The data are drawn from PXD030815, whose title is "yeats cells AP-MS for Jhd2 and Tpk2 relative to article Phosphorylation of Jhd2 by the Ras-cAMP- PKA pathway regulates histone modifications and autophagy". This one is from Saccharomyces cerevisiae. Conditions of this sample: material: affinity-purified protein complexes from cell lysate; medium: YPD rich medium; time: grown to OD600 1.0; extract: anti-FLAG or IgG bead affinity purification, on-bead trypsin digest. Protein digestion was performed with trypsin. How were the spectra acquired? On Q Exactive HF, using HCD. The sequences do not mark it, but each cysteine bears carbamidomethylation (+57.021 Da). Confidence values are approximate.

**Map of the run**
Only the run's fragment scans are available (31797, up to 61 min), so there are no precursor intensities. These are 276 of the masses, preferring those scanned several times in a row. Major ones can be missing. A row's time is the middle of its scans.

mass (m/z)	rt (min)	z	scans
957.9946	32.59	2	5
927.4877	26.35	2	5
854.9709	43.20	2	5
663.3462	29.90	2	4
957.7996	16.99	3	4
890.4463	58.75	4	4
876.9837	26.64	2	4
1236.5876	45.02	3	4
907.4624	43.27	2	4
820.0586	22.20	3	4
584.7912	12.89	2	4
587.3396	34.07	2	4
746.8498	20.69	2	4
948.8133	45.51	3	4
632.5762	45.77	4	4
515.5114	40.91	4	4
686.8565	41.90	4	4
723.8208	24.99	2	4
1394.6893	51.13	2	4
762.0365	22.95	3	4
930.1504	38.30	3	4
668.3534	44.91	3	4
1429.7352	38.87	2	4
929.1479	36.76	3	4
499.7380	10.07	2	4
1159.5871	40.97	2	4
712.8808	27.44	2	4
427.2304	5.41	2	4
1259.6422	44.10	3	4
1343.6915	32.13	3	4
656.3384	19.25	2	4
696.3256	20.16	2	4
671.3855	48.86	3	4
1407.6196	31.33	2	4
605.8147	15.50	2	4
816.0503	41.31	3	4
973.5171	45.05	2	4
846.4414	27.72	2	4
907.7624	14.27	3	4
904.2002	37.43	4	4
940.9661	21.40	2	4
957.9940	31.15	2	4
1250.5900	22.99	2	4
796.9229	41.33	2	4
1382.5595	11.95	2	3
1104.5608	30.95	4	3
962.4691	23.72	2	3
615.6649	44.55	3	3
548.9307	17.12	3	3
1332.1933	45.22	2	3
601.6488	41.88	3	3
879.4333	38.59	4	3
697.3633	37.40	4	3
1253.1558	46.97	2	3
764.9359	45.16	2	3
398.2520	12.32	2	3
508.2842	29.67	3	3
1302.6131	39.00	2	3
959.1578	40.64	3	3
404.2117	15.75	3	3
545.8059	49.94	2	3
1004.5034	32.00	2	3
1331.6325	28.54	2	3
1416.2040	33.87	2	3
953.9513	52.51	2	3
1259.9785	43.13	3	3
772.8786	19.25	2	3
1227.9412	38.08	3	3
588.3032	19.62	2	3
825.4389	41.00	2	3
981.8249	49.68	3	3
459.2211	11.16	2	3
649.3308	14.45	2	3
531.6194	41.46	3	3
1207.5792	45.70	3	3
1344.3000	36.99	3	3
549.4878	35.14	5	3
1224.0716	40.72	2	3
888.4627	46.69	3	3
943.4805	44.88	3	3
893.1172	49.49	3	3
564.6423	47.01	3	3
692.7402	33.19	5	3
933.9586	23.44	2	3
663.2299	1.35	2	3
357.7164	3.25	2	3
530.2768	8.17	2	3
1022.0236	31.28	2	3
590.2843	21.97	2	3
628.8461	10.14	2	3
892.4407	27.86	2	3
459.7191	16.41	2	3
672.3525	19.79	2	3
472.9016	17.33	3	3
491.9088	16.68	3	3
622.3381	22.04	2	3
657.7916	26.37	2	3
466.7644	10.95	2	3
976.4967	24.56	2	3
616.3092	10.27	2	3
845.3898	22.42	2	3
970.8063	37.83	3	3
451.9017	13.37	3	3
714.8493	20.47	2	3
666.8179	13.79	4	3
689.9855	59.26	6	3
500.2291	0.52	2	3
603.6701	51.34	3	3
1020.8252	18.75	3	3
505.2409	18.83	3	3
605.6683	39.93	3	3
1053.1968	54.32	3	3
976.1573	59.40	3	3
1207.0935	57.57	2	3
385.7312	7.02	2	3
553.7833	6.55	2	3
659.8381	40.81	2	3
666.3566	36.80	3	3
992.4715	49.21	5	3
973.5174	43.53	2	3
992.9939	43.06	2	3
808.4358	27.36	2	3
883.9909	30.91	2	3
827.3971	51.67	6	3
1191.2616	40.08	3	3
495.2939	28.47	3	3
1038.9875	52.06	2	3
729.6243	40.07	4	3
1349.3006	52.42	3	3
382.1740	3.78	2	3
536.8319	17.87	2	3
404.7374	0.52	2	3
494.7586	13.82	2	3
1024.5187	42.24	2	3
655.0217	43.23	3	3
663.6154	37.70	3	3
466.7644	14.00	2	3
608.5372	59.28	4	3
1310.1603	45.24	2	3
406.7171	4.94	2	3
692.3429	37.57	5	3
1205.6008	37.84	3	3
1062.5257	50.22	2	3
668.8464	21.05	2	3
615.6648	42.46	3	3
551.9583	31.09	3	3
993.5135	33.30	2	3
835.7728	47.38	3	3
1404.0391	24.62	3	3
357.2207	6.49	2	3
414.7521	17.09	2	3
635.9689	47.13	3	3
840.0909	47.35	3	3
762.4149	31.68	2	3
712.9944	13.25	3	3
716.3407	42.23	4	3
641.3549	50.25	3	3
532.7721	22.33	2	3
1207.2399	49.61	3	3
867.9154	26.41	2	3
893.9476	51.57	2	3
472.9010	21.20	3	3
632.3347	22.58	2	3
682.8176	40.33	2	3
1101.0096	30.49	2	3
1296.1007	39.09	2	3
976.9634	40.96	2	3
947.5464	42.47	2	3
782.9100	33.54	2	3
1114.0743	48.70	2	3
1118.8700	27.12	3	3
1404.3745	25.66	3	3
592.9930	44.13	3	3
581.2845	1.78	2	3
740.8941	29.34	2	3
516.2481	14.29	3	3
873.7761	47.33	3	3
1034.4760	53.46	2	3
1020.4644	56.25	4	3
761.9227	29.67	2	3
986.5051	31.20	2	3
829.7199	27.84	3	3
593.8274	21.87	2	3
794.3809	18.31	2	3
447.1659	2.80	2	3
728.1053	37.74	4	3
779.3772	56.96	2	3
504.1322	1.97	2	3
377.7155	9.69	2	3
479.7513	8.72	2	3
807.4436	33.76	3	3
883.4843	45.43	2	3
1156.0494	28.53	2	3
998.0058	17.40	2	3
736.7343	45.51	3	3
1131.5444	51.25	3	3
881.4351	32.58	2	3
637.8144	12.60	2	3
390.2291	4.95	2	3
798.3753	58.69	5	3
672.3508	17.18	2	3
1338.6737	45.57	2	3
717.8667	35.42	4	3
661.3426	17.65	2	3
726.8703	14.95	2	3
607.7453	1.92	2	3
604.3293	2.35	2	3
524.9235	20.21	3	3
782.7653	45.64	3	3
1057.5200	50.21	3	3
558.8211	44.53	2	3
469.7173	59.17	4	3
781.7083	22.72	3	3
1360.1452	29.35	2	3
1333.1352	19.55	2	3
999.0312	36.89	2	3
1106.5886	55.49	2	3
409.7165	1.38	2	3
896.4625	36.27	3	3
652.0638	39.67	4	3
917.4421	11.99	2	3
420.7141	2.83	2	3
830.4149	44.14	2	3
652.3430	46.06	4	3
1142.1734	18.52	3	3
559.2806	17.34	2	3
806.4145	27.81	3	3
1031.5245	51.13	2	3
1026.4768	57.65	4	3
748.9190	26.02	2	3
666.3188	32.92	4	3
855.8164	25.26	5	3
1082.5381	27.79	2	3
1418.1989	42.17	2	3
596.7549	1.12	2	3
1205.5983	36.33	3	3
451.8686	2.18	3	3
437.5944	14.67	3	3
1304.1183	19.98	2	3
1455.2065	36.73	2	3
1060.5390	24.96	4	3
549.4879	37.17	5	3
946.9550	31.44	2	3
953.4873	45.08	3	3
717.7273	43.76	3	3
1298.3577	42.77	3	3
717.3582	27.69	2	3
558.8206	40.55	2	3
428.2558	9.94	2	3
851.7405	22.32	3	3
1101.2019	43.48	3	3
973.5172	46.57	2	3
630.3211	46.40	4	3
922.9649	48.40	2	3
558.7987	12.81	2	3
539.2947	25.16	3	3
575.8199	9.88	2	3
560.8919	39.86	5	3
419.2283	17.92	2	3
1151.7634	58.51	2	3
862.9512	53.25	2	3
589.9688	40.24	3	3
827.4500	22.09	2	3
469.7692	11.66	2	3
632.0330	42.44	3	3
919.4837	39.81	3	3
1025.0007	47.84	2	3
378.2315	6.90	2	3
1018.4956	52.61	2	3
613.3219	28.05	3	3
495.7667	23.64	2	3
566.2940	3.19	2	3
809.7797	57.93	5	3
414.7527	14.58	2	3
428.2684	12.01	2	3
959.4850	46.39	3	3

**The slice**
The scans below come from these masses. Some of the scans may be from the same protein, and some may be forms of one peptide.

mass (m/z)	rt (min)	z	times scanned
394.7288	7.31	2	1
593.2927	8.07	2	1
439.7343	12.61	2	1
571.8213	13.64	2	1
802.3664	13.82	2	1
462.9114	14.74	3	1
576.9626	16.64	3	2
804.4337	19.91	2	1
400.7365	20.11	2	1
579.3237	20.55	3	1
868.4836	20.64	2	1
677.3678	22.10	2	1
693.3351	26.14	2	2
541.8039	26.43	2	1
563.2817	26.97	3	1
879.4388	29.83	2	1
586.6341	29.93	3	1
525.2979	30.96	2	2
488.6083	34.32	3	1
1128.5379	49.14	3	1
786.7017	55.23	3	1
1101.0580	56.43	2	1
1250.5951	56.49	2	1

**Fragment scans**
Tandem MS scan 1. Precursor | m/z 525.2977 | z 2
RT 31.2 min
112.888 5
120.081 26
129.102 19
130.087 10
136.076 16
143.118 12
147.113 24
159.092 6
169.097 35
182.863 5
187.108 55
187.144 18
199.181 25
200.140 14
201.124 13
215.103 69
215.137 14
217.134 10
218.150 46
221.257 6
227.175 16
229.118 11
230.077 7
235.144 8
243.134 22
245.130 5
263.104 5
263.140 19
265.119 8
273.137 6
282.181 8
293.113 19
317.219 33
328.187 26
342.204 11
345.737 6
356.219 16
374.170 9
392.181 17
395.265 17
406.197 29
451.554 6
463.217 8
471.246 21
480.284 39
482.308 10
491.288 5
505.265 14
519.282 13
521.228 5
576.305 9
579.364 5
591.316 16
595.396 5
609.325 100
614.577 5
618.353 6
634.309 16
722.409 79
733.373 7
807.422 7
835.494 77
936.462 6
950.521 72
Top hit: VDLIEYVAK
Conf.: 99%
Source protein: Glyceraldehyde-3-phosphate dehydrogenase 1 (TDH1, P00360)
Peak assignments: y1-18 at 129.10 | y1-17 at 130.09 | Imm-Y at 136.08 | y1 at 147.11 | a2 at 187.11 | int. LI-28 at 199.18 | y2-18 at 200.14 | y2-17 at 201.12 | b2 at 215.10 | int. IE-28 at 215.14 | y2 at 218.15 | int. LI at 227.18 | int. DL at 229.12 | int. YV-28 at 235.14 | int. IE at 243.13 | int. YV at 263.14 | int. EY-28 at 265.12 | int. EY at 293.11 | y3 at 317.22 | b3 at 328.19 | int. DLI at 342.20 | int. LIE at 356.22 | int. EYV-18 at 374.17 | int. EYV at 392.18 | int. IEY at 406.20 | int. EYVA at 463.22 | int. DLIE at 471.25 | y4 at 480.28 | int. IEYV at 505.27 | int. LIEY at 519.28 | y5-18 at 591.32 | y5 at 609.33 | y6 at 722.41 | b6 at 733.37 | y7 at 835.49 | y8 at 950.52

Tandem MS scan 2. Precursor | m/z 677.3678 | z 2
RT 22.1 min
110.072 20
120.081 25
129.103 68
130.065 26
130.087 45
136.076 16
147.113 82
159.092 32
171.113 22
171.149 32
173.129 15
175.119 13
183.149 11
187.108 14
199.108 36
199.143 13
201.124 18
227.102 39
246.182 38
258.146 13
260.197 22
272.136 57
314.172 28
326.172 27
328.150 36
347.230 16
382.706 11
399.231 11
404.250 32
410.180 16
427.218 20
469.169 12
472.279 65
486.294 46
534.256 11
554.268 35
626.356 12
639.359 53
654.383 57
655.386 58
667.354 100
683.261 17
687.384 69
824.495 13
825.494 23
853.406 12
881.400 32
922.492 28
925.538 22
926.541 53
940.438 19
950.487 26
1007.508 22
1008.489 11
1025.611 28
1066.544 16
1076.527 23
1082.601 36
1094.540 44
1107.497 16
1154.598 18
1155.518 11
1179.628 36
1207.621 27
Top hit: RDPANLPWGSLK
Conf.: 99%
Source protein: Glyceraldehyde-3-phosphate dehydrogenase 1 (TDH1, P00360)
Peak assignments: y1-18 at 129.10 | y1-17 at 130.09 | y1 at 147.11 | Imm-W at 159.09 | int. GSL at 258.15 | y2 at 260.20 | b2 at 272.14 | y3 at 347.23 | b7^2 at 382.71 | y4 at 404.25 | b5 at 554.27 | a6 at 639.36 | b6 at 667.35 | y6 at 687.38 | a8 at 922.49 | b8 at 950.49 | b9 at 1007.51 | a10 at 1066.54 | b10-18 at 1076.53 | y10 at 1082.60 | b10 at 1094.54 | y11-18 at 1179.63 | b11 at 1207.62

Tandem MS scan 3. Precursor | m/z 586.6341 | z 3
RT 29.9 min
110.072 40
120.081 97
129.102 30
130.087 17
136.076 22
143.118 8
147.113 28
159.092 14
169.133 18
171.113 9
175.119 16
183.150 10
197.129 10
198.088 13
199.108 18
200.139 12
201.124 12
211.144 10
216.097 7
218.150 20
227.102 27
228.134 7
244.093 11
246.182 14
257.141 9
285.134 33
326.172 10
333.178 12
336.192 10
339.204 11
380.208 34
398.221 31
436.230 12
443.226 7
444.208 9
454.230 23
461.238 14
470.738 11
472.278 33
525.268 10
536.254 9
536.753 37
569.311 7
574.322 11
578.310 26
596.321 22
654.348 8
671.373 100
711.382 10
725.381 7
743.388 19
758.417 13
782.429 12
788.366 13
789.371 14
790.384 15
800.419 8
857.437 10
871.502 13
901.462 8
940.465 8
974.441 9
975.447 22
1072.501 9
Top hit: HFLPTFNTEPLQDAK
Conf.: 99%
Source protein: Protein APA1 (APA1, P16550)
Peak assignments: Imm-H at 110.07 | Imm-F at 120.08 | y1-18 at 129.10 | y1-17 at 130.09 | y1 at 147.11 | int. PT-28 at 171.11 | int. LP-28 at 183.15 | int. NT-18 at 198.09 | int. PT at 199.11 | y2-18 at 200.14 | y2-17 at 201.12 | int. LP at 211.14 | int. NT at 216.10 | y2 at 218.15 | int. EP at 227.10 | int. QD at 244.09 | a2 at 257.14 | b2 at 285.13 | y3 at 333.18 | y6^2 at 336.19 | int. PLQ at 339.20 | b3-18 at 380.21 | b3 at 398.22 | y4-18 at 443.23 | y4-17 at 444.21 | y12^3 at 454.23 | y4 at 461.24 | b8-18^2 at 470.74 | int. PLQDA at 525.27 | y5 at 574.32 | b5-18 at 578.31 | b5 at 596.32 | y6-17 at 654.35 | y6 at 671.37 | b6-18 at 725.38 | b6 at 743.39 | y7 at 800.42 | b7 at 857.44 | y8 at 901.46 | b8-18 at 940.47

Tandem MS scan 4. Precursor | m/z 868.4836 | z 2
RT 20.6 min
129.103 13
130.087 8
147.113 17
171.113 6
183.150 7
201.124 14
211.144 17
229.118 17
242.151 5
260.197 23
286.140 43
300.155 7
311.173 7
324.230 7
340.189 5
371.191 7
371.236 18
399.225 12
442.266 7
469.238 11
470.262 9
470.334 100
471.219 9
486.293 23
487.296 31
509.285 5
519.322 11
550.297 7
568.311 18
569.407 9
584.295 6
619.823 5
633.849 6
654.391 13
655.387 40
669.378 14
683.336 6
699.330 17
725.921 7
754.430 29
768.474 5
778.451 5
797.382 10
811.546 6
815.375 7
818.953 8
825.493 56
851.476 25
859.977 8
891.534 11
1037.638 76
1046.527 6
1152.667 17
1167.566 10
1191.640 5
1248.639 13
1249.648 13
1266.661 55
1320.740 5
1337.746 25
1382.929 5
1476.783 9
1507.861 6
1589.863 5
Top hit: VEGLANDPENKVPLIK
Conf.: 99%
Source protein: Small ribosomal subunit protein eS12 (RPS12, P48589)
Peak assignments: y1-18 at 129.10 | y1-17 at 130.09 | y1 at 147.11 | int. GL at 171.11 | int. PL-28 at 183.15 | a2 at 201.12 | int. PL at 211.14 | b2 at 229.12 | int. GLA at 242.15 | y2 at 260.20 | b3 at 286.14 | int. EGL at 300.16 | int. PLI at 324.23 | int. EGLA at 371.19 | b4 at 399.23 | a5 at 442.27 | b5 at 470.26 | y4 at 470.33 | y9^2 at 519.32 | int. PENKV at 568.31 | y5 at 569.41 | y11^2 at 633.85 | y12^2 at 669.38 | b7 at 699.33 | y13^2 at 725.92 | y14^2 at 754.43 | y7 at 811.55 | y15^2 at 818.95 | precursor-17^2 at 859.98 | y9 at 1037.64 | y10 at 1152.67 | b11 at 1167.57 | b12-18 at 1248.64 | b12-18 M+1 at 1249.65 | y12 at 1337.75 | b14 at 1476.78 | y14 at 1507.86 | b15 at 1589.86

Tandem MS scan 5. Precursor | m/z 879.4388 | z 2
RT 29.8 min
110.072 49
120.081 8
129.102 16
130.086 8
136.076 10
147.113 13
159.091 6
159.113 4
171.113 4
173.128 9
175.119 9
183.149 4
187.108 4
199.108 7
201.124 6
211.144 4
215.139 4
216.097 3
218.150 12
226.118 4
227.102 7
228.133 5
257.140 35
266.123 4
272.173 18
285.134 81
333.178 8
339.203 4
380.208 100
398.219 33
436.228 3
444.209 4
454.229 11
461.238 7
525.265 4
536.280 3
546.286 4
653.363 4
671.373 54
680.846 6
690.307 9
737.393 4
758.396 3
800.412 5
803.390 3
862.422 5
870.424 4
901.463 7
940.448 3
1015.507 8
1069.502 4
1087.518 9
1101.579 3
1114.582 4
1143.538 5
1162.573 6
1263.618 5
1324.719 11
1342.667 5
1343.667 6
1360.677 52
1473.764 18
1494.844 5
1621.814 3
The same neutral mass as scan 3, in a different charge state and at about the same time. Shared peaks include scan 3's b3, y1, y2, y3, y4, y6, y7 and y8.
Top hit: HFLPTFNTEPLQDAK
Conf.: 90%
Source protein: Protein APA1 (APA1, P16550)
Peak assignments: Imm-H at 110.07 | Imm-F at 120.08 | y1-18 at 129.10 | y1-17 at 130.09 | y1 at 147.11 | int. PT-28 at 171.11 | int. LP-28 at 183.15 | int. PT at 199.11 | y2-17 at 201.12 | int. LP at 211.14 | int. NT at 216.10 | y2 at 218.15 | int. EP at 227.10 | a2 at 257.14 | b2 at 285.13 | y3 at 333.18 | int. PLQ at 339.20 | b3-18 at 380.21 | b3 at 398.22 | y4-17 at 444.21 | int. PLQD at 454.23 | y4 at 461.24 | int. PLQDA at 525.27 | y6-18 at 653.36 | y6 at 671.37 | y12^2 at 680.85 | int. PTFNTE at 690.31 | y7 at 800.41 | y8 at 901.46 | y9 at 1015.51 | b9-18 at 1069.50 | b9 at 1087.52 | y10 at 1162.57 | y11 at 1263.62 | y12-18 at 1342.67 | y12-18 M+1 at 1343.67 | y12 at 1360.68 | y13 at 1473.76

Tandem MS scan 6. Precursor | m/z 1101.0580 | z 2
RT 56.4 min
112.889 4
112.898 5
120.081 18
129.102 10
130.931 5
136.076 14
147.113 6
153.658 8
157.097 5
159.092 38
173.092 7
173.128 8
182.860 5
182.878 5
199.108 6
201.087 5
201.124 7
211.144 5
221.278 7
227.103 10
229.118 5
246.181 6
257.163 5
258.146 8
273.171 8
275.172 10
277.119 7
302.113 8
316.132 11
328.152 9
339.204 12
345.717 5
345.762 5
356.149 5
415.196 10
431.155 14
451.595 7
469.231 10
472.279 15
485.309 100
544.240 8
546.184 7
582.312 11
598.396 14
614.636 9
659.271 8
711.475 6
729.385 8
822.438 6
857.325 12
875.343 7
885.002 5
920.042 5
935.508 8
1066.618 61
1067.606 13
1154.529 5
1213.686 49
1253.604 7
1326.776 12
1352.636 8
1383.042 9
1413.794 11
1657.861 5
Top hit: LDWEDESIFPEELLPIQK
Conf.: 99%
Source protein: Glycogen [starch] synthase isoform 1 (GSY1, P23337)
Peak assignments: Imm-F at 120.08 | y1-18 at 129.10 | y1 at 147.11 | Imm-W at 159.09 | int. PE-28 at 199.11 | a2 at 201.12 | int. LP at 211.14 | int. PE at 227.10 | b2 at 229.12 | y2-18 at 257.16 | y2-17 at 258.15 | y2 at 275.17 | int. DW at 302.11 | int. WE at 316.13 | int. PIQ at 339.20 | int. PEE at 356.15 | b3 at 415.20 | int. DWE at 431.16 | int. PEEL at 469.23 | y4 at 485.31 | b4 at 544.24 | int. DWED at 546.18 | int. PEELL at 582.31 | y5 at 598.40 | b5 at 659.27 | y6 at 711.48 | b7-18 at 857.33 | b7 at 875.34 | y9 at 1066.62 | y10 at 1213.69 | y11 at 1326.78 | y12 at 1413.79 | y14 at 1657.86

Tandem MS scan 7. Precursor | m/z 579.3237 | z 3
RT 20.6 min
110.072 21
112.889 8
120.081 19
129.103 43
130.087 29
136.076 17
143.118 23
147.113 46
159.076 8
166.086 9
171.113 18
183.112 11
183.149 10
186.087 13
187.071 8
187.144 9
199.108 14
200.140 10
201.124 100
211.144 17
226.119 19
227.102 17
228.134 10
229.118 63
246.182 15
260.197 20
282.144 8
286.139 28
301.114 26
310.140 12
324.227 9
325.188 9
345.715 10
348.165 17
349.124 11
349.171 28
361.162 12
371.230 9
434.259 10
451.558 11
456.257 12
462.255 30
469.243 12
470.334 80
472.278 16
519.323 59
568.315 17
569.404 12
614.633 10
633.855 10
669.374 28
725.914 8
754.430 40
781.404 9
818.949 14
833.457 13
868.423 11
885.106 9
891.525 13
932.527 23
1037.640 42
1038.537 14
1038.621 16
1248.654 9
Same neutral mass as scan 4, at another charge and at about the same time. The peaks in common include that scan's y5, y9, y9^2, y11^2, y12^2, y13^2, y14^2 and y15^2.
Top hit: VEGLANDPENKVPLIK
Conf.: 99%
Source protein: Small ribosomal subunit protein eS12 (RPS12, P48589)
Peak assignments: y1-18 at 129.10 | y1-17 at 130.09 | int. GL-28 at 143.12 | y1 at 147.11 | int. EG-28 at 159.08 | int. GL at 171.11 | int. PL-28 at 183.15 | int. AN at 186.09 | int. EG at 187.07 | y3^2 at 187.14 | int. PE-28 at 199.11 | a2 at 201.12 | int. PL at 211.14 | int. PE at 227.10 | b2 at 229.12 | y2 at 260.20 | b3 at 286.14 | int. AND at 301.11 | int. PLI at 324.23 | int. PENK at 469.24 | y4 at 470.33 | y9^2 at 519.32 | y5 at 569.40 | y11^2 at 633.86 | y12^2 at 669.37 | y13^2 at 725.91 | y14^2 at 754.43 | y15^2 at 818.95 | y9 at 1037.64

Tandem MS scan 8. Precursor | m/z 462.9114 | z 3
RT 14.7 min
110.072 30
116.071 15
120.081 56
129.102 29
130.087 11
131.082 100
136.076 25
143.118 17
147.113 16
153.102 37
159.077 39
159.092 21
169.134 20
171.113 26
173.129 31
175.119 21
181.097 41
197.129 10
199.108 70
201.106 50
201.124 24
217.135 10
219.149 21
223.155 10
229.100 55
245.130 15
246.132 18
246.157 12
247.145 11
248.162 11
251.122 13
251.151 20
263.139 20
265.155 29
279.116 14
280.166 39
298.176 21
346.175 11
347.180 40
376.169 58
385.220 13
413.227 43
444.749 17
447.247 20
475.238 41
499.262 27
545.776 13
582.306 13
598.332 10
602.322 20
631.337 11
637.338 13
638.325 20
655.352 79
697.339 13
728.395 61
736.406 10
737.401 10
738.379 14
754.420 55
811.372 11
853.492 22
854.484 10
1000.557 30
Top hit: SAPMFVVGVNHTK
Conf.: 99%
Source protein: Glyceraldehyde-3-phosphate dehydrogenase 1 (TDH1, P00360)
Peak assignments: Imm-H at 110.07 | y2-17^2 at 116.07 | Imm-F at 120.08 | y1-18 at 129.10 | y1-17 at 130.09 | a2 at 131.08 | y1 at 147.11 | b2 at 159.08 | y2 at 248.16 | int. PMF at 376.17 | y3 at 385.22 | int. PMFV at 475.24 | y4 at 499.26 | y5 at 598.33 | y6-18 at 637.34 | y6-17 at 638.33 | y6 at 655.35 | y7-18 at 736.41 | y7-17 at 737.40 | y7 at 754.42 | y8 at 853.49 | y9 at 1000.56

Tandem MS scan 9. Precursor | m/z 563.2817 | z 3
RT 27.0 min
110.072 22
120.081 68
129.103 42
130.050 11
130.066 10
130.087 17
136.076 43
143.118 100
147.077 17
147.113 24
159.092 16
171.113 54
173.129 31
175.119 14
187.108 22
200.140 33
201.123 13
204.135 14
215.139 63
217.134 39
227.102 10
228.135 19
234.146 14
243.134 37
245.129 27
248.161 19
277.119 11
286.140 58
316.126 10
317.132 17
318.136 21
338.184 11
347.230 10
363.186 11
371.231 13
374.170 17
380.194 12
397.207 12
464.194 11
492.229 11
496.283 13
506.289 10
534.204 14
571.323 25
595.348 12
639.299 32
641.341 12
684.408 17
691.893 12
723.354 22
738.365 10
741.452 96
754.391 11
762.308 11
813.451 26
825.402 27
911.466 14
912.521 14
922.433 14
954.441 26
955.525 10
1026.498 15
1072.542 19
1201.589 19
Top hit: IEPFECVEISHISK
Conf.: 99%
Source protein: 26S proteasome regulatory subunit RPN6 (RPN6, Q12377)
Peak assignments: Imm-H at 110.07 | Imm-F at 120.08 | y1-18 at 129.10 | y1-17 at 130.09 | y1 at 147.11 | a2 at 215.14 | y2 at 234.15 | b2 at 243.13 | int. ISH at 338.18 | y3 at 347.23 | int. EPF at 374.17 | int. PFEC at 534.20 | y5 at 571.32 | y6 at 684.41 | y12^2 at 723.35 | y7 at 813.45 | y8 at 912.52 | y9 at 1072.54 | y10 at 1201.59

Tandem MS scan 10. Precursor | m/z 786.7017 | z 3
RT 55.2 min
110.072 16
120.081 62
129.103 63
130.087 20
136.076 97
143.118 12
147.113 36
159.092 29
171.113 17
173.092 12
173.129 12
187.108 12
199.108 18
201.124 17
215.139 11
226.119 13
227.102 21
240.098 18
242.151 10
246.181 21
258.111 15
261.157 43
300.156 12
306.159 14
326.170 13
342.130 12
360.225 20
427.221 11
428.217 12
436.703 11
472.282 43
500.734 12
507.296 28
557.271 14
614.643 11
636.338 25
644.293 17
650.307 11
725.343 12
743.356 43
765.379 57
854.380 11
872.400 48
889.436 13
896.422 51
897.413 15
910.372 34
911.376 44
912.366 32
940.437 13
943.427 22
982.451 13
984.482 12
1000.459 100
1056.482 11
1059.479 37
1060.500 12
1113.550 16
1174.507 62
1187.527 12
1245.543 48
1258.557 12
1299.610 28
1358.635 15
Top hit: KSPDESVEQLADYMEEFVNK
Conf.: 99%
Source protein: Glycogen [starch] synthase isoform 1 (GSY1, P23337)
Peak assignments: Imm-F at 120.08 | y1-18 at 129.10 | y1-17 at 130.09 | Imm-Y at 136.08 | y1 at 147.11 | int. SV at 187.11 | b2-17 at 199.11 | int. EQ-18 at 240.10 | int. QL at 242.15 | int. EQ at 258.11 | y2 at 261.16 | int. LAD at 300.16 | int. PDE at 342.13 | y3 at 360.23 | b4 at 428.22 | b8^2 at 436.70 | b9^2 at 500.73 | y4 at 507.30 | b10^2 at 557.27 | y5 at 636.34 | b6 at 644.29 | b12^2 at 650.31 | b7-18 at 725.34 | b7 at 743.36 | y6 at 765.38 | b8-18 at 854.38 | b8 at 872.40 | y7 at 896.42 | b9-18 at 982.45 | b9 at 1000.46 | y8 at 1059.48 | b10 at 1113.55 | y9 at 1174.51 | y10 at 1245.54 | b12 at 1299.61 | y11 at 1358.64

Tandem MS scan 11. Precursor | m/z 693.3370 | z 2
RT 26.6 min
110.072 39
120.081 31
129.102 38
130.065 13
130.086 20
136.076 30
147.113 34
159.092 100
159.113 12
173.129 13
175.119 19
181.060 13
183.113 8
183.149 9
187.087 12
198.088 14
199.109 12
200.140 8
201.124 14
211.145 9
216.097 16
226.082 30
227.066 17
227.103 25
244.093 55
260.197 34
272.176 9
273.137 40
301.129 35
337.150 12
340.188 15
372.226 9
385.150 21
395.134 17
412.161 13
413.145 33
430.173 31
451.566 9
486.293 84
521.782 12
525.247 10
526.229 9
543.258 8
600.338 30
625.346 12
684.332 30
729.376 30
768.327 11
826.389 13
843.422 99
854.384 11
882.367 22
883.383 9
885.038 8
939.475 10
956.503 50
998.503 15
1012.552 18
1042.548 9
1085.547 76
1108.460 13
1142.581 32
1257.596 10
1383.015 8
Top hit: QDWLNENPELK
Conf.: 99%
Source protein: Protein APA1 (APA1, P16550)
Peak assignments: y1-18 at 129.10 | y1-17 at 130.09 | y1 at 147.11 | Imm-W at 159.09 | int. PE-28 at 199.11 | a2 at 216.10 | b2-18 at 226.08 | b2-17 at 227.07 | int. PE at 227.10 | b2 at 244.09 | y2 at 260.20 | int. PEL at 340.19 | b3-18 at 412.16 | b3-17 at 413.15 | b3 at 430.17 | y4 at 486.29 | b4-18 at 525.25 | b4-17 at 526.23 | b4 at 543.26 | y5 at 600.34 | precursor-18^2 at 684.33 | y6 at 729.38 | b6-18 at 768.33 | y7-17 at 826.39 | y7 at 843.42 | b7-18 at 882.37 | y8-17 at 939.48 | y8 at 956.50 | b9-18 at 1108.46 | y9 at 1142.58

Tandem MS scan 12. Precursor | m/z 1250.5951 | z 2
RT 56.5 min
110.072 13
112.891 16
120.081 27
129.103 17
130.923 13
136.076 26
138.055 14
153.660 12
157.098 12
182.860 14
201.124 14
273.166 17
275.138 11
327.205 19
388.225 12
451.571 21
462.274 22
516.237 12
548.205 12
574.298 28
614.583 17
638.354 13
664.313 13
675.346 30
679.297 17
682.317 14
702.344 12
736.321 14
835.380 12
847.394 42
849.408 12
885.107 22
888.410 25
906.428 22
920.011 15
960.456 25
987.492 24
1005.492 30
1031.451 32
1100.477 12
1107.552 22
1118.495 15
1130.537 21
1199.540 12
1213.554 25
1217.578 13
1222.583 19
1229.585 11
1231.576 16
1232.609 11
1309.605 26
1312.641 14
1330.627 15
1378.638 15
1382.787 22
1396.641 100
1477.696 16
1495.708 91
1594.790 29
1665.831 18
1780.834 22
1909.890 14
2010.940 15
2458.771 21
Top hit: GVLGYTEDAVVSSDFLGDTHASIF
Conf.: 99%
Source protein: Glyceraldehyde-3-phosphate dehydrogenase 1 (TDH1, P00360)
Peak assignments: Imm-H at 110.07 | Imm-F at 120.08 | a2 at 129.10 | Imm-Y at 136.08 | b2 at 157.10 | int. SI at 201.12 | b4 at 327.21 | y5 at 574.30 | y6 at 675.35 | b7-18 at 702.34 | b8 at 835.38 | y8 at 847.39 | b9-18 at 888.41 | b9 at 906.43 | b10-18 at 987.49 | b10 at 1005.49 | y10 at 1107.55 | y11 at 1222.58 | y12 at 1309.61 | y13-18 at 1378.64 | y13 at 1396.64 | y14-18 at 1477.70 | y14 at 1495.71 | y15 at 1594.79 | y16 at 1665.83 | y17 at 1780.83 | y18 at 1909.89 | y19 at 2010.94

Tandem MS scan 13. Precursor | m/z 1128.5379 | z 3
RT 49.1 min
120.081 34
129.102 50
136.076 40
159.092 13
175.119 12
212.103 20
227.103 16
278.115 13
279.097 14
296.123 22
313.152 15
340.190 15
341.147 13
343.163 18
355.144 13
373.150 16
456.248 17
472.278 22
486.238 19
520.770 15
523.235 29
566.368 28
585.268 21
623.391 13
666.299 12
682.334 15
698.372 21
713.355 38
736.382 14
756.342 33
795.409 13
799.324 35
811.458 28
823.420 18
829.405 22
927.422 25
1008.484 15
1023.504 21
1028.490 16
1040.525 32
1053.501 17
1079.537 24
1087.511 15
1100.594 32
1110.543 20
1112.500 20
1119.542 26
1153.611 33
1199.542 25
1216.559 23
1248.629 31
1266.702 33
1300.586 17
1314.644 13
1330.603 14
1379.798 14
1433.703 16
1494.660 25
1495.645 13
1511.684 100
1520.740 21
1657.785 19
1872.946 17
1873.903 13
Top hit: TEKPELINDILLECGFPNTSGQKPNEYNY
Conf.: 99%
Source protein: Protein APA1 (APA1, P16550)
Peak assignments: Imm-F at 120.08 | Imm-Y at 136.08 | int. PN at 212.10 | int. PE at 227.10 | y2-18 at 278.12 | y2-17 at 279.10 | y2 at 296.12 | int. PNT at 313.15 | int. PEL at 340.19 | int. PNE at 341.15 | int. IND at 343.16 | b4 at 456.25 | b9^2 at 520.77 | int. PNTSGQ at 585.27 | b6 at 698.37 | y13^2 at 756.34 | y6 at 799.32 | b7 at 811.46 | y7 at 927.42 | b9-17 at 1023.50 | b9 at 1040.53 | y9 at 1112.50 | b10 at 1153.61 | y10 at 1199.54 | b11 at 1266.70 | y11 at 1300.59 | b12 at 1379.80 | y13-17 at 1494.66 | y13 at 1511.68 | b16 at 1872.95

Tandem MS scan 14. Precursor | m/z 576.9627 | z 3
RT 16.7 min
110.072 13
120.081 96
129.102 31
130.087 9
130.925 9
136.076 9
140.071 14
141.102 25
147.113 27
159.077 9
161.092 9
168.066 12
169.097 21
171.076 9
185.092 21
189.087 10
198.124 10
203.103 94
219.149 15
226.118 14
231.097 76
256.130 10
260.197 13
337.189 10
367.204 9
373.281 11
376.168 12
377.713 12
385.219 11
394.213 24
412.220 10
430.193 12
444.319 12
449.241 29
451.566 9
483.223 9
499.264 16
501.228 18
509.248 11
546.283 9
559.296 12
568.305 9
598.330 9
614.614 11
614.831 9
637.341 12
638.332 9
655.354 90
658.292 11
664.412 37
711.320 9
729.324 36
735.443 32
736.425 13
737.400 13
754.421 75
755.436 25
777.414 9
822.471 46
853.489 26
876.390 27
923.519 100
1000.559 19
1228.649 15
Relative to scan 8, this peptide measures about 342.15 Da heavier. The peaks in common include that scan's y1, y3, y4, y5, y6, y7, y8 and y9. Moved by the same mass: scan 8's b2 to 501.23 (b6 here).
Top hit: APSSSAPMFVVGVNHTK
Conf.: 99%
Source protein: Glyceraldehyde-3-phosphate dehydrogenase 1 (TDH1, P00360)
Peak assignments: Imm-H at 110.07 | Imm-F at 120.08 | y1-18 at 129.10 | y1-17 at 130.09 | a2 at 141.10 | y1 at 147.11 | int. SA at 159.08 | b2 at 169.10 | int. PS at 185.09 | b3 at 256.13 | y3-18 at 367.20 | int. PMF at 376.17 | y7^2 at 377.71 | y3 at 385.22 | b5 at 430.19 | b6-18 at 483.22 | y4 at 499.26 | b6 at 501.23 | y5 at 598.33 | y11^2 at 614.83 | y6-18 at 637.34 | y6-17 at 638.33 | y6 at 655.35 | b8-18 at 711.32 | b8 at 729.32 | y7-17 at 737.40 | y7 at 754.42 | y8 at 853.49 | b9 at 876.39 | y9 at 1000.56 | y11 at 1228.65

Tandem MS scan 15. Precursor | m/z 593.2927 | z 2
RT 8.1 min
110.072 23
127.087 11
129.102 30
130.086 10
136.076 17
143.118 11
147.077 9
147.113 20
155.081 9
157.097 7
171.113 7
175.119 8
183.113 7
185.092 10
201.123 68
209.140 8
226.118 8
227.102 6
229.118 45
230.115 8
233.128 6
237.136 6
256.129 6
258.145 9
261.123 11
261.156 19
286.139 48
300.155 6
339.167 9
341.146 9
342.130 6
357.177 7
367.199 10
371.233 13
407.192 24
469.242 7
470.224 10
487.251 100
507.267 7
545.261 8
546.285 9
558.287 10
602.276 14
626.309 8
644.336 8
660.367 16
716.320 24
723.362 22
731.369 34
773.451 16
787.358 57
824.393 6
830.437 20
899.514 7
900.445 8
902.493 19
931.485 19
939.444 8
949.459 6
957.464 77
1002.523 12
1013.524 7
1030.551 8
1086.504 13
Against scan 7, this peptide measures about 550.38 Da lighter. Recurring here: that scan's b2, b3 and y1. Moved by the same mass: scan 7's y9 to 487.25 (y4 here).
Top hit: VEGLANDPENK
Conf.: 99%
Source protein: Small ribosomal subunit protein eS12 (RPS12, P48589)
Peak assignments: y1-18 at 129.10 | y1-17 at 130.09 | int. GL-28 at 143.12 | y1 at 147.11 | int. GL at 171.11 | a2 at 201.12 | int. PE at 227.10 | b2 at 229.12 | a3 at 258.15 | y2 at 261.16 | b3 at 286.14 | int. EGL at 300.16 | int. PEN at 341.15 | int. DPE at 342.13 | y4-18 at 469.24 | y4-17 at 470.22 | y4 at 487.25 | y5 at 602.28 | y6 at 716.32 | y7 at 787.36 | y8 at 900.45 | y9-18 at 939.44 | y9 at 957.46 | y10 at 1086.50

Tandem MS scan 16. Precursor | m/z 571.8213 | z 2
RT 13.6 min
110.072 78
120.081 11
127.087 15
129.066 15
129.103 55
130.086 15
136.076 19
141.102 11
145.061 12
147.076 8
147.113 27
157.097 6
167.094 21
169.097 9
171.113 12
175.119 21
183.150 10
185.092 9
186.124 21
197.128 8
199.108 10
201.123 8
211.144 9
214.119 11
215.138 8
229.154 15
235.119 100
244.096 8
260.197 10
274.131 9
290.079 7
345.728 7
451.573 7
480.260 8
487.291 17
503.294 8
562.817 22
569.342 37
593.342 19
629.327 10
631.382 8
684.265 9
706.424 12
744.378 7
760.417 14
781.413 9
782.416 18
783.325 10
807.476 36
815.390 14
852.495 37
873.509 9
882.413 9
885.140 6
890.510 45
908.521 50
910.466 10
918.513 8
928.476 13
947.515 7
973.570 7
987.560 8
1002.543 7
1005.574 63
Top hit: HPTTIITGFR
Conf.: 99%
Source protein: T-complex protein 1 subunit alpha (TCP1, P12612)
Peak assignments: Imm-H at 110.07 | Imm-F at 120.08 | int. PT-28 at 171.11 | y1 at 175.12 | int. TI-18 at 197.13 | int. PT at 199.11 | int. TI at 215.14 | b2 at 235.12 | y4 at 480.26 | y9^2 at 503.29 | precursor-18^2 at 562.82 | y5 at 593.34 | y6 at 706.42 | y7 at 807.48 | y8-18 at 890.51 | y8 at 908.52 | y9-18 at 987.56 | y9 at 1005.57

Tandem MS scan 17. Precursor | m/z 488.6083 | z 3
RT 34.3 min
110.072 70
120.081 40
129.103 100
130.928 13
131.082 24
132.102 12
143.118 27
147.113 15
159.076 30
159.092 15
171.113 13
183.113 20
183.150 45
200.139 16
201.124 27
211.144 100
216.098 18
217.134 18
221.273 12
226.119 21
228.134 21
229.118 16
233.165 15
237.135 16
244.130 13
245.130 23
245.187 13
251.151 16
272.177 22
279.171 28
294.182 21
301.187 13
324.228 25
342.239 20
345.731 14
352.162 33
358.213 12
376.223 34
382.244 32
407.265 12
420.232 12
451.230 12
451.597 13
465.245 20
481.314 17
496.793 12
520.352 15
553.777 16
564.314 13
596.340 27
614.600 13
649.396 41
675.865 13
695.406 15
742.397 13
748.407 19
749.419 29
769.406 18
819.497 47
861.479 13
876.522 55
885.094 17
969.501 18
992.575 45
Top hit: LDDKPSLVDVHLL
Conf.: 99%
Source protein: 26S proteasome regulatory subunit RPN6 (RPN6, Q12377)
Peak assignments: Imm-H at 110.07 | y1 at 132.10 | a2 at 201.12 | b2 at 229.12 | y2 at 245.19 | int. DVH at 352.16 | y3 at 382.24 | int. VDVH at 451.23 | int. DVHL at 465.25 | y4 at 481.31 | y9^2 at 496.79 | y5 at 596.34 | y12^2 at 675.87 | y6 at 695.41 | b7 at 769.41 | y9 at 992.58

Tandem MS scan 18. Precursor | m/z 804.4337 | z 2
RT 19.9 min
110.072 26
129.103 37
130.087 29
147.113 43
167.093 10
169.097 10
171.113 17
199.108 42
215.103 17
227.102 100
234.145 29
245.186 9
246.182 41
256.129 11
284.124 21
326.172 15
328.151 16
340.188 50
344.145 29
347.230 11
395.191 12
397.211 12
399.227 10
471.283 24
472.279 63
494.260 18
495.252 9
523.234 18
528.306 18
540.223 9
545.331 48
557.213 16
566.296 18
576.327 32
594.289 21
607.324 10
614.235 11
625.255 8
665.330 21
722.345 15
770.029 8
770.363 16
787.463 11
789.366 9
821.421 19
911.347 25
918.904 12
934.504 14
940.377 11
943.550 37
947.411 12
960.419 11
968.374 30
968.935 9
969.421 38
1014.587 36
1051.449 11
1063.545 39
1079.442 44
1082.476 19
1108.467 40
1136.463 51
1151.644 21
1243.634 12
Top hit: VDEIHAGVLEPTISK
Conf.: 99%
Source protein: T-complex protein 1 subunit alpha (TCP1, P12612)
Peak assignments: Imm-H at 110.07 | y1-18 at 129.10 | y1-17 at 130.09 | y1 at 147.11 | b2 at 215.10 | y2 at 234.15 | int. EPT at 328.15 | int. LEP at 340.19 | b3 at 344.15 | y3 at 347.23 | int. GVLE at 399.23 | y9^2 at 472.28 | y5-17 at 528.31 | y5 at 545.33 | a5 at 566.30 | y11^2 at 576.33 | b5 at 594.29 | b6 at 665.33 | b7 at 722.35 | y7 at 787.46 | b8 at 821.42 | b9 at 934.50 | y9 at 943.55 | y10 at 1014.59 | b10 at 1063.55 | y11 at 1151.64 | b12-18 at 1243.63

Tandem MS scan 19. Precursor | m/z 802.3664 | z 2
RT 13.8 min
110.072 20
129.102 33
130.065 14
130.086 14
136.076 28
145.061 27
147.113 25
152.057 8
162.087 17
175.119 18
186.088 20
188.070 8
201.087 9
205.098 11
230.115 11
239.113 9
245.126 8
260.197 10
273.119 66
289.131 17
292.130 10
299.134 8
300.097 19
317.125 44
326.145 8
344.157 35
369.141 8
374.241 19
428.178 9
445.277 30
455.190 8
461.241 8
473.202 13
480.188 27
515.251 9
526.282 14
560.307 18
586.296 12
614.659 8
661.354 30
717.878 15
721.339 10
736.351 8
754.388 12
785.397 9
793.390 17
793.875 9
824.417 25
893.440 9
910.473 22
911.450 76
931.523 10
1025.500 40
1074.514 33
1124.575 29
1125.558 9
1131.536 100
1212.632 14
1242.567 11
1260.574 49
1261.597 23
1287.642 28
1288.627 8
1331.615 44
Top hit: SGQAEGYSYTDANIK
Conf.: 99%
Source protein: Cytochrome c isoform 1 (CYC1, P00044)
Peak assignments: y1-18 at 129.10 | y1-17 at 130.09 | Imm-Y at 136.08 | b2 at 145.06 | y1 at 147.11 | int. GQ at 186.09 | int. AE at 201.09 | a3 at 245.13 | y2 at 260.20 | b3 at 273.12 | b4-18 at 326.15 | b4 at 344.16 | y3 at 374.24 | y4 at 445.28 | b5-18 at 455.19 | b5 at 473.20 | y5 at 560.31 | y6 at 661.35 | y13-18^2 at 721.34 | y7 at 824.42 | y8-18 at 893.44 | y8 at 911.45 | y9 at 1074.51 | y10 at 1131.54 | y11-18 at 1242.57 | y11 at 1260.57 | y12 at 1331.62

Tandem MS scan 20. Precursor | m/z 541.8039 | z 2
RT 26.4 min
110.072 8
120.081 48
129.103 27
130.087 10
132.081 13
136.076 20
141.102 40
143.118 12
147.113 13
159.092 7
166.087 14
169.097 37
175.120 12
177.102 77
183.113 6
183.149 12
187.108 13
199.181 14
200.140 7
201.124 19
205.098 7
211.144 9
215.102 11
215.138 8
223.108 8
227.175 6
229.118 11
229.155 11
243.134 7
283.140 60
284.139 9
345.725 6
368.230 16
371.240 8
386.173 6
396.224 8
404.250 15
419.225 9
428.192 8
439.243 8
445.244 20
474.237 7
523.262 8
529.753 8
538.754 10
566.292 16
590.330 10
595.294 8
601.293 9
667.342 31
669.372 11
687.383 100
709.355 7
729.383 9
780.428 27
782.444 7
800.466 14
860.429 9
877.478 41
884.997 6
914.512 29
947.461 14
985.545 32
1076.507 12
Relative to scan 2, this peptide measures about 271.13 Da lighter. Shared peaks include scan 2's y1, y4 and y6. Shifted by that mass: that scan's b5 to 283.14 (b3 here), b6 to 396.22 (b4 here).
Top hit: PANLPWGSLK
Conf.: 99%
Source protein: Glyceraldehyde-3-phosphate dehydrogenase 1 (TDH1, P00360)
Peak assignments: y1-18 at 129.10 | y1-17 at 130.09 | a2 at 141.10 | y1 at 147.11 | Imm-W at 159.09 | b2 at 169.10 | b3 at 283.14 | a4 at 368.23 | b4 at 396.22 | y4 at 404.25 | int. PWGS at 428.19 | y5 at 590.33 | y6-18 at 669.37 | y6 at 687.38 | y7 at 800.47 | y8 at 914.51 | y9 at 985.55

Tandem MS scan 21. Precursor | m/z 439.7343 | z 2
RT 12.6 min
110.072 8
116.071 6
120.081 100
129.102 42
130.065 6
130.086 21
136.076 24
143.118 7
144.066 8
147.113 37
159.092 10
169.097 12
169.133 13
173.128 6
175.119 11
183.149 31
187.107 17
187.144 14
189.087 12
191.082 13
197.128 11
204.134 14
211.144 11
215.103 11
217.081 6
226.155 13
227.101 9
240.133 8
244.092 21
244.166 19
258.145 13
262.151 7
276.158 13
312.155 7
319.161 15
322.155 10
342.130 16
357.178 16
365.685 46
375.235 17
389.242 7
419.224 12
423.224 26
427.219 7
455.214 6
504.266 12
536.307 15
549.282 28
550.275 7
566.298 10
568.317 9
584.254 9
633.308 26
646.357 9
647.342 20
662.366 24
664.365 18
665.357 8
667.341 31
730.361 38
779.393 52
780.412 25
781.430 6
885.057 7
Top hit: VDQLFEK
Conf.: 99%
Source protein: 26S proteasome regulatory subunit RPN6 (RPN6, Q12377)
Peak assignments: Imm-F at 120.08 | y1-18 at 129.10 | y1-17 at 130.09 | y1 at 147.11 | a2 at 187.11 | b2 at 215.10 | y2-18 at 258.15 | y2 at 276.16 | int. DQL at 357.18 | y3 at 423.22 | y4 at 536.31 | y5-18 at 646.36 | y5-17 at 647.34 | y5 at 664.37 | y6 at 779.39

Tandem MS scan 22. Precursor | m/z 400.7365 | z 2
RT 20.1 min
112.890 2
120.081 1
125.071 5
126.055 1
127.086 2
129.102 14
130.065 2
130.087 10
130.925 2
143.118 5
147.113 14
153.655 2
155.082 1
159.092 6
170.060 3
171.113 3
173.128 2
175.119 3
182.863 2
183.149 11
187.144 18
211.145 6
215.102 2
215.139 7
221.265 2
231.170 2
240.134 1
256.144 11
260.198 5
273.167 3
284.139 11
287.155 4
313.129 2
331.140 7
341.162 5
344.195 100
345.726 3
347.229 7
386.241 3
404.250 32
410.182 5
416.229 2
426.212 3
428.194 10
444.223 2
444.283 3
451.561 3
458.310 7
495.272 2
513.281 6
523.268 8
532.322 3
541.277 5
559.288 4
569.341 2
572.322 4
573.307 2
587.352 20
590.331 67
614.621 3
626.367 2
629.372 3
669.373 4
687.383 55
Against scan 20, this peptide measures about 282.13 Da lighter. Shared peaks include scan 20's y1, y4, y5 and y6.
Top hit: LPWGSLK
Conf.: 99%
Source protein: Glyceraldehyde-3-phosphate dehydrogenase 1 (TDH1, P00360)
Peak assignments: y1-18 at 129.10 | y1-17 at 130.09 | y1 at 147.11 | Imm-W at 159.09 | a2 at 183.15 | b2 at 211.15 | int. PW-28 at 256.14 | y2 at 260.20 | int. PW at 284.14 | y5-17^2 at 287.16 | int. WGS-18 at 313.13 | int. WGS at 331.14 | int. PWG at 341.16 | y6^2 at 344.20 | y3 at 347.23 | y4-18 at 386.24 | y4 at 404.25 | int. PWGS at 428.19 | int. WGSL at 444.22 | a5 at 513.28 | b5-18 at 523.27 | b5 at 541.28 | y5-18 at 572.32 | y5-17 at 573.31 | y5 at 590.33 | y6-18 at 669.37 | y6 at 687.38

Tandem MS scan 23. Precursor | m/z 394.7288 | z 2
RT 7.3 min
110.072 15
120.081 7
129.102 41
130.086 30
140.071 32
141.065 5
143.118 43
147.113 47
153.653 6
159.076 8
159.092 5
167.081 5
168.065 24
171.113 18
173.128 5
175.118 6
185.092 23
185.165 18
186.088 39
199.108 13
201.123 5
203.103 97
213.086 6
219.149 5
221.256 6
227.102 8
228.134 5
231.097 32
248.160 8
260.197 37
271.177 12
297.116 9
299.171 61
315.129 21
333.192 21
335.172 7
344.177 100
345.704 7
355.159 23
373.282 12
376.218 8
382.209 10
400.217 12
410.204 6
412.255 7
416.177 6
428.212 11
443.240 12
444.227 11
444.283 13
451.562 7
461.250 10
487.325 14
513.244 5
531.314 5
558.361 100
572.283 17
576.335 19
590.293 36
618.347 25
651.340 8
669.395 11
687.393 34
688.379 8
Top hit: TEANIIK
Conf.: 99%
Source protein: Small ribosomal subunit protein eS12 (RPS12, P48589) (or a close relative)
Peak assignments: y1-18 at 129.10 | y1-17 at 130.09 | y1 at 147.11 | a2 at 203.10 | b2-18 at 213.09 | b2 at 231.10 | y2 at 260.20 | int. ANI at 299.17 | int. EAN at 315.13 | y3 at 373.28 | int. ANII at 412.26 | b4 at 416.18 | int. EANI at 428.21 | y4 at 487.33 | y5 at 558.36 | y6-18 at 669.40

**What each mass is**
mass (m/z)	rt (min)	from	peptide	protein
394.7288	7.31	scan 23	TEANIIK	RPS12 (or a close relative)
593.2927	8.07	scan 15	VEGLANDPENK	RPS12
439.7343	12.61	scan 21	VDQLFEK	RPN6
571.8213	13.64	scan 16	HPTTIITGFR	TCP1
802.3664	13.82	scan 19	SGQAEGYSYTDANIK	CYC1
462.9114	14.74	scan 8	SAPMFVVGVNHTK	TDH1
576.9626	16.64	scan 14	APSSSAPMFVVGVNHTK	TDH1
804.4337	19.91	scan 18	VDEIHAGVLEPTISK	TCP1
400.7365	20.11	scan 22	LPWGSLK	TDH1
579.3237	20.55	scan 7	VEGLANDPENKVPLIK	RPS12
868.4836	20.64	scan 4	VEGLANDPENKVPLIK	RPS12
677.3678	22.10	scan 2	RDPANLPWGSLK	TDH1
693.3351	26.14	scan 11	QDWLNENPELK	APA1
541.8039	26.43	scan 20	PANLPWGSLK	TDH1
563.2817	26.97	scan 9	IEPFECVEISHISK	RPN6
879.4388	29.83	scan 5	HFLPTFNTEPLQDAK	APA1
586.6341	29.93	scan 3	HFLPTFNTEPLQDAK	APA1
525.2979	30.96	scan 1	VDLIEYVAK	TDH1
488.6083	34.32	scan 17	LDDKPSLVDVHLL	RPN6
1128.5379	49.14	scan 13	TEKPELINDILLECGFPNTSGQKPNEYNY	APA1
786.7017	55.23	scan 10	KSPDESVEQLADYMEEFVNK	GSY1
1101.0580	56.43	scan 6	LDWEDESIFPEELLPIQK	GSY1
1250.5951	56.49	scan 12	GVLGYTEDAVVSSDFLGDTHASIF	TDH1

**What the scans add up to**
- Scans 1, 2, 8, 12, 14, 20 and 22: 7 peptides of Glyceraldehyde-3-phosphate dehydrogenase 1 (TDH1, P00360). These scans cover residues 78-89, 121-137, 270-293 and 323-331 of its 332 residues.
- Scans 3, 5, 11 and 13: 3 peptides of Protein APA1 (APA1, P16550). These scans cover residues 181-195, 233-243 and 293-321 of its 321 residues.
- Scans 4, 7, 15 and 23: 3 peptides of Small ribosomal subunit protein eS12 (RPS12, P48589). These scans cover residues 67-73 and 75-90 of its 143 residues. 1 of the peptides could also come from a close relative.
- Scans 6 and 10: 2 peptides of Glycogen [starch] synthase isoform 1 (GSY1, P23337). These scans cover residues 61-78 and 559-578 of its 708 residues.
- Scans 9, 17 and 21: 3 peptides of 26S proteasome regulatory subunit RPN6 (RPN6, Q12377). These scans cover residues 168-180, 351-364 and 423-429 of its 434 residues.
- Scans 16 and 18: 2 peptides of T-complex protein 1 subunit alpha (TCP1, P12612). These scans cover residues 121-130 and 510-524 of its 559 residues.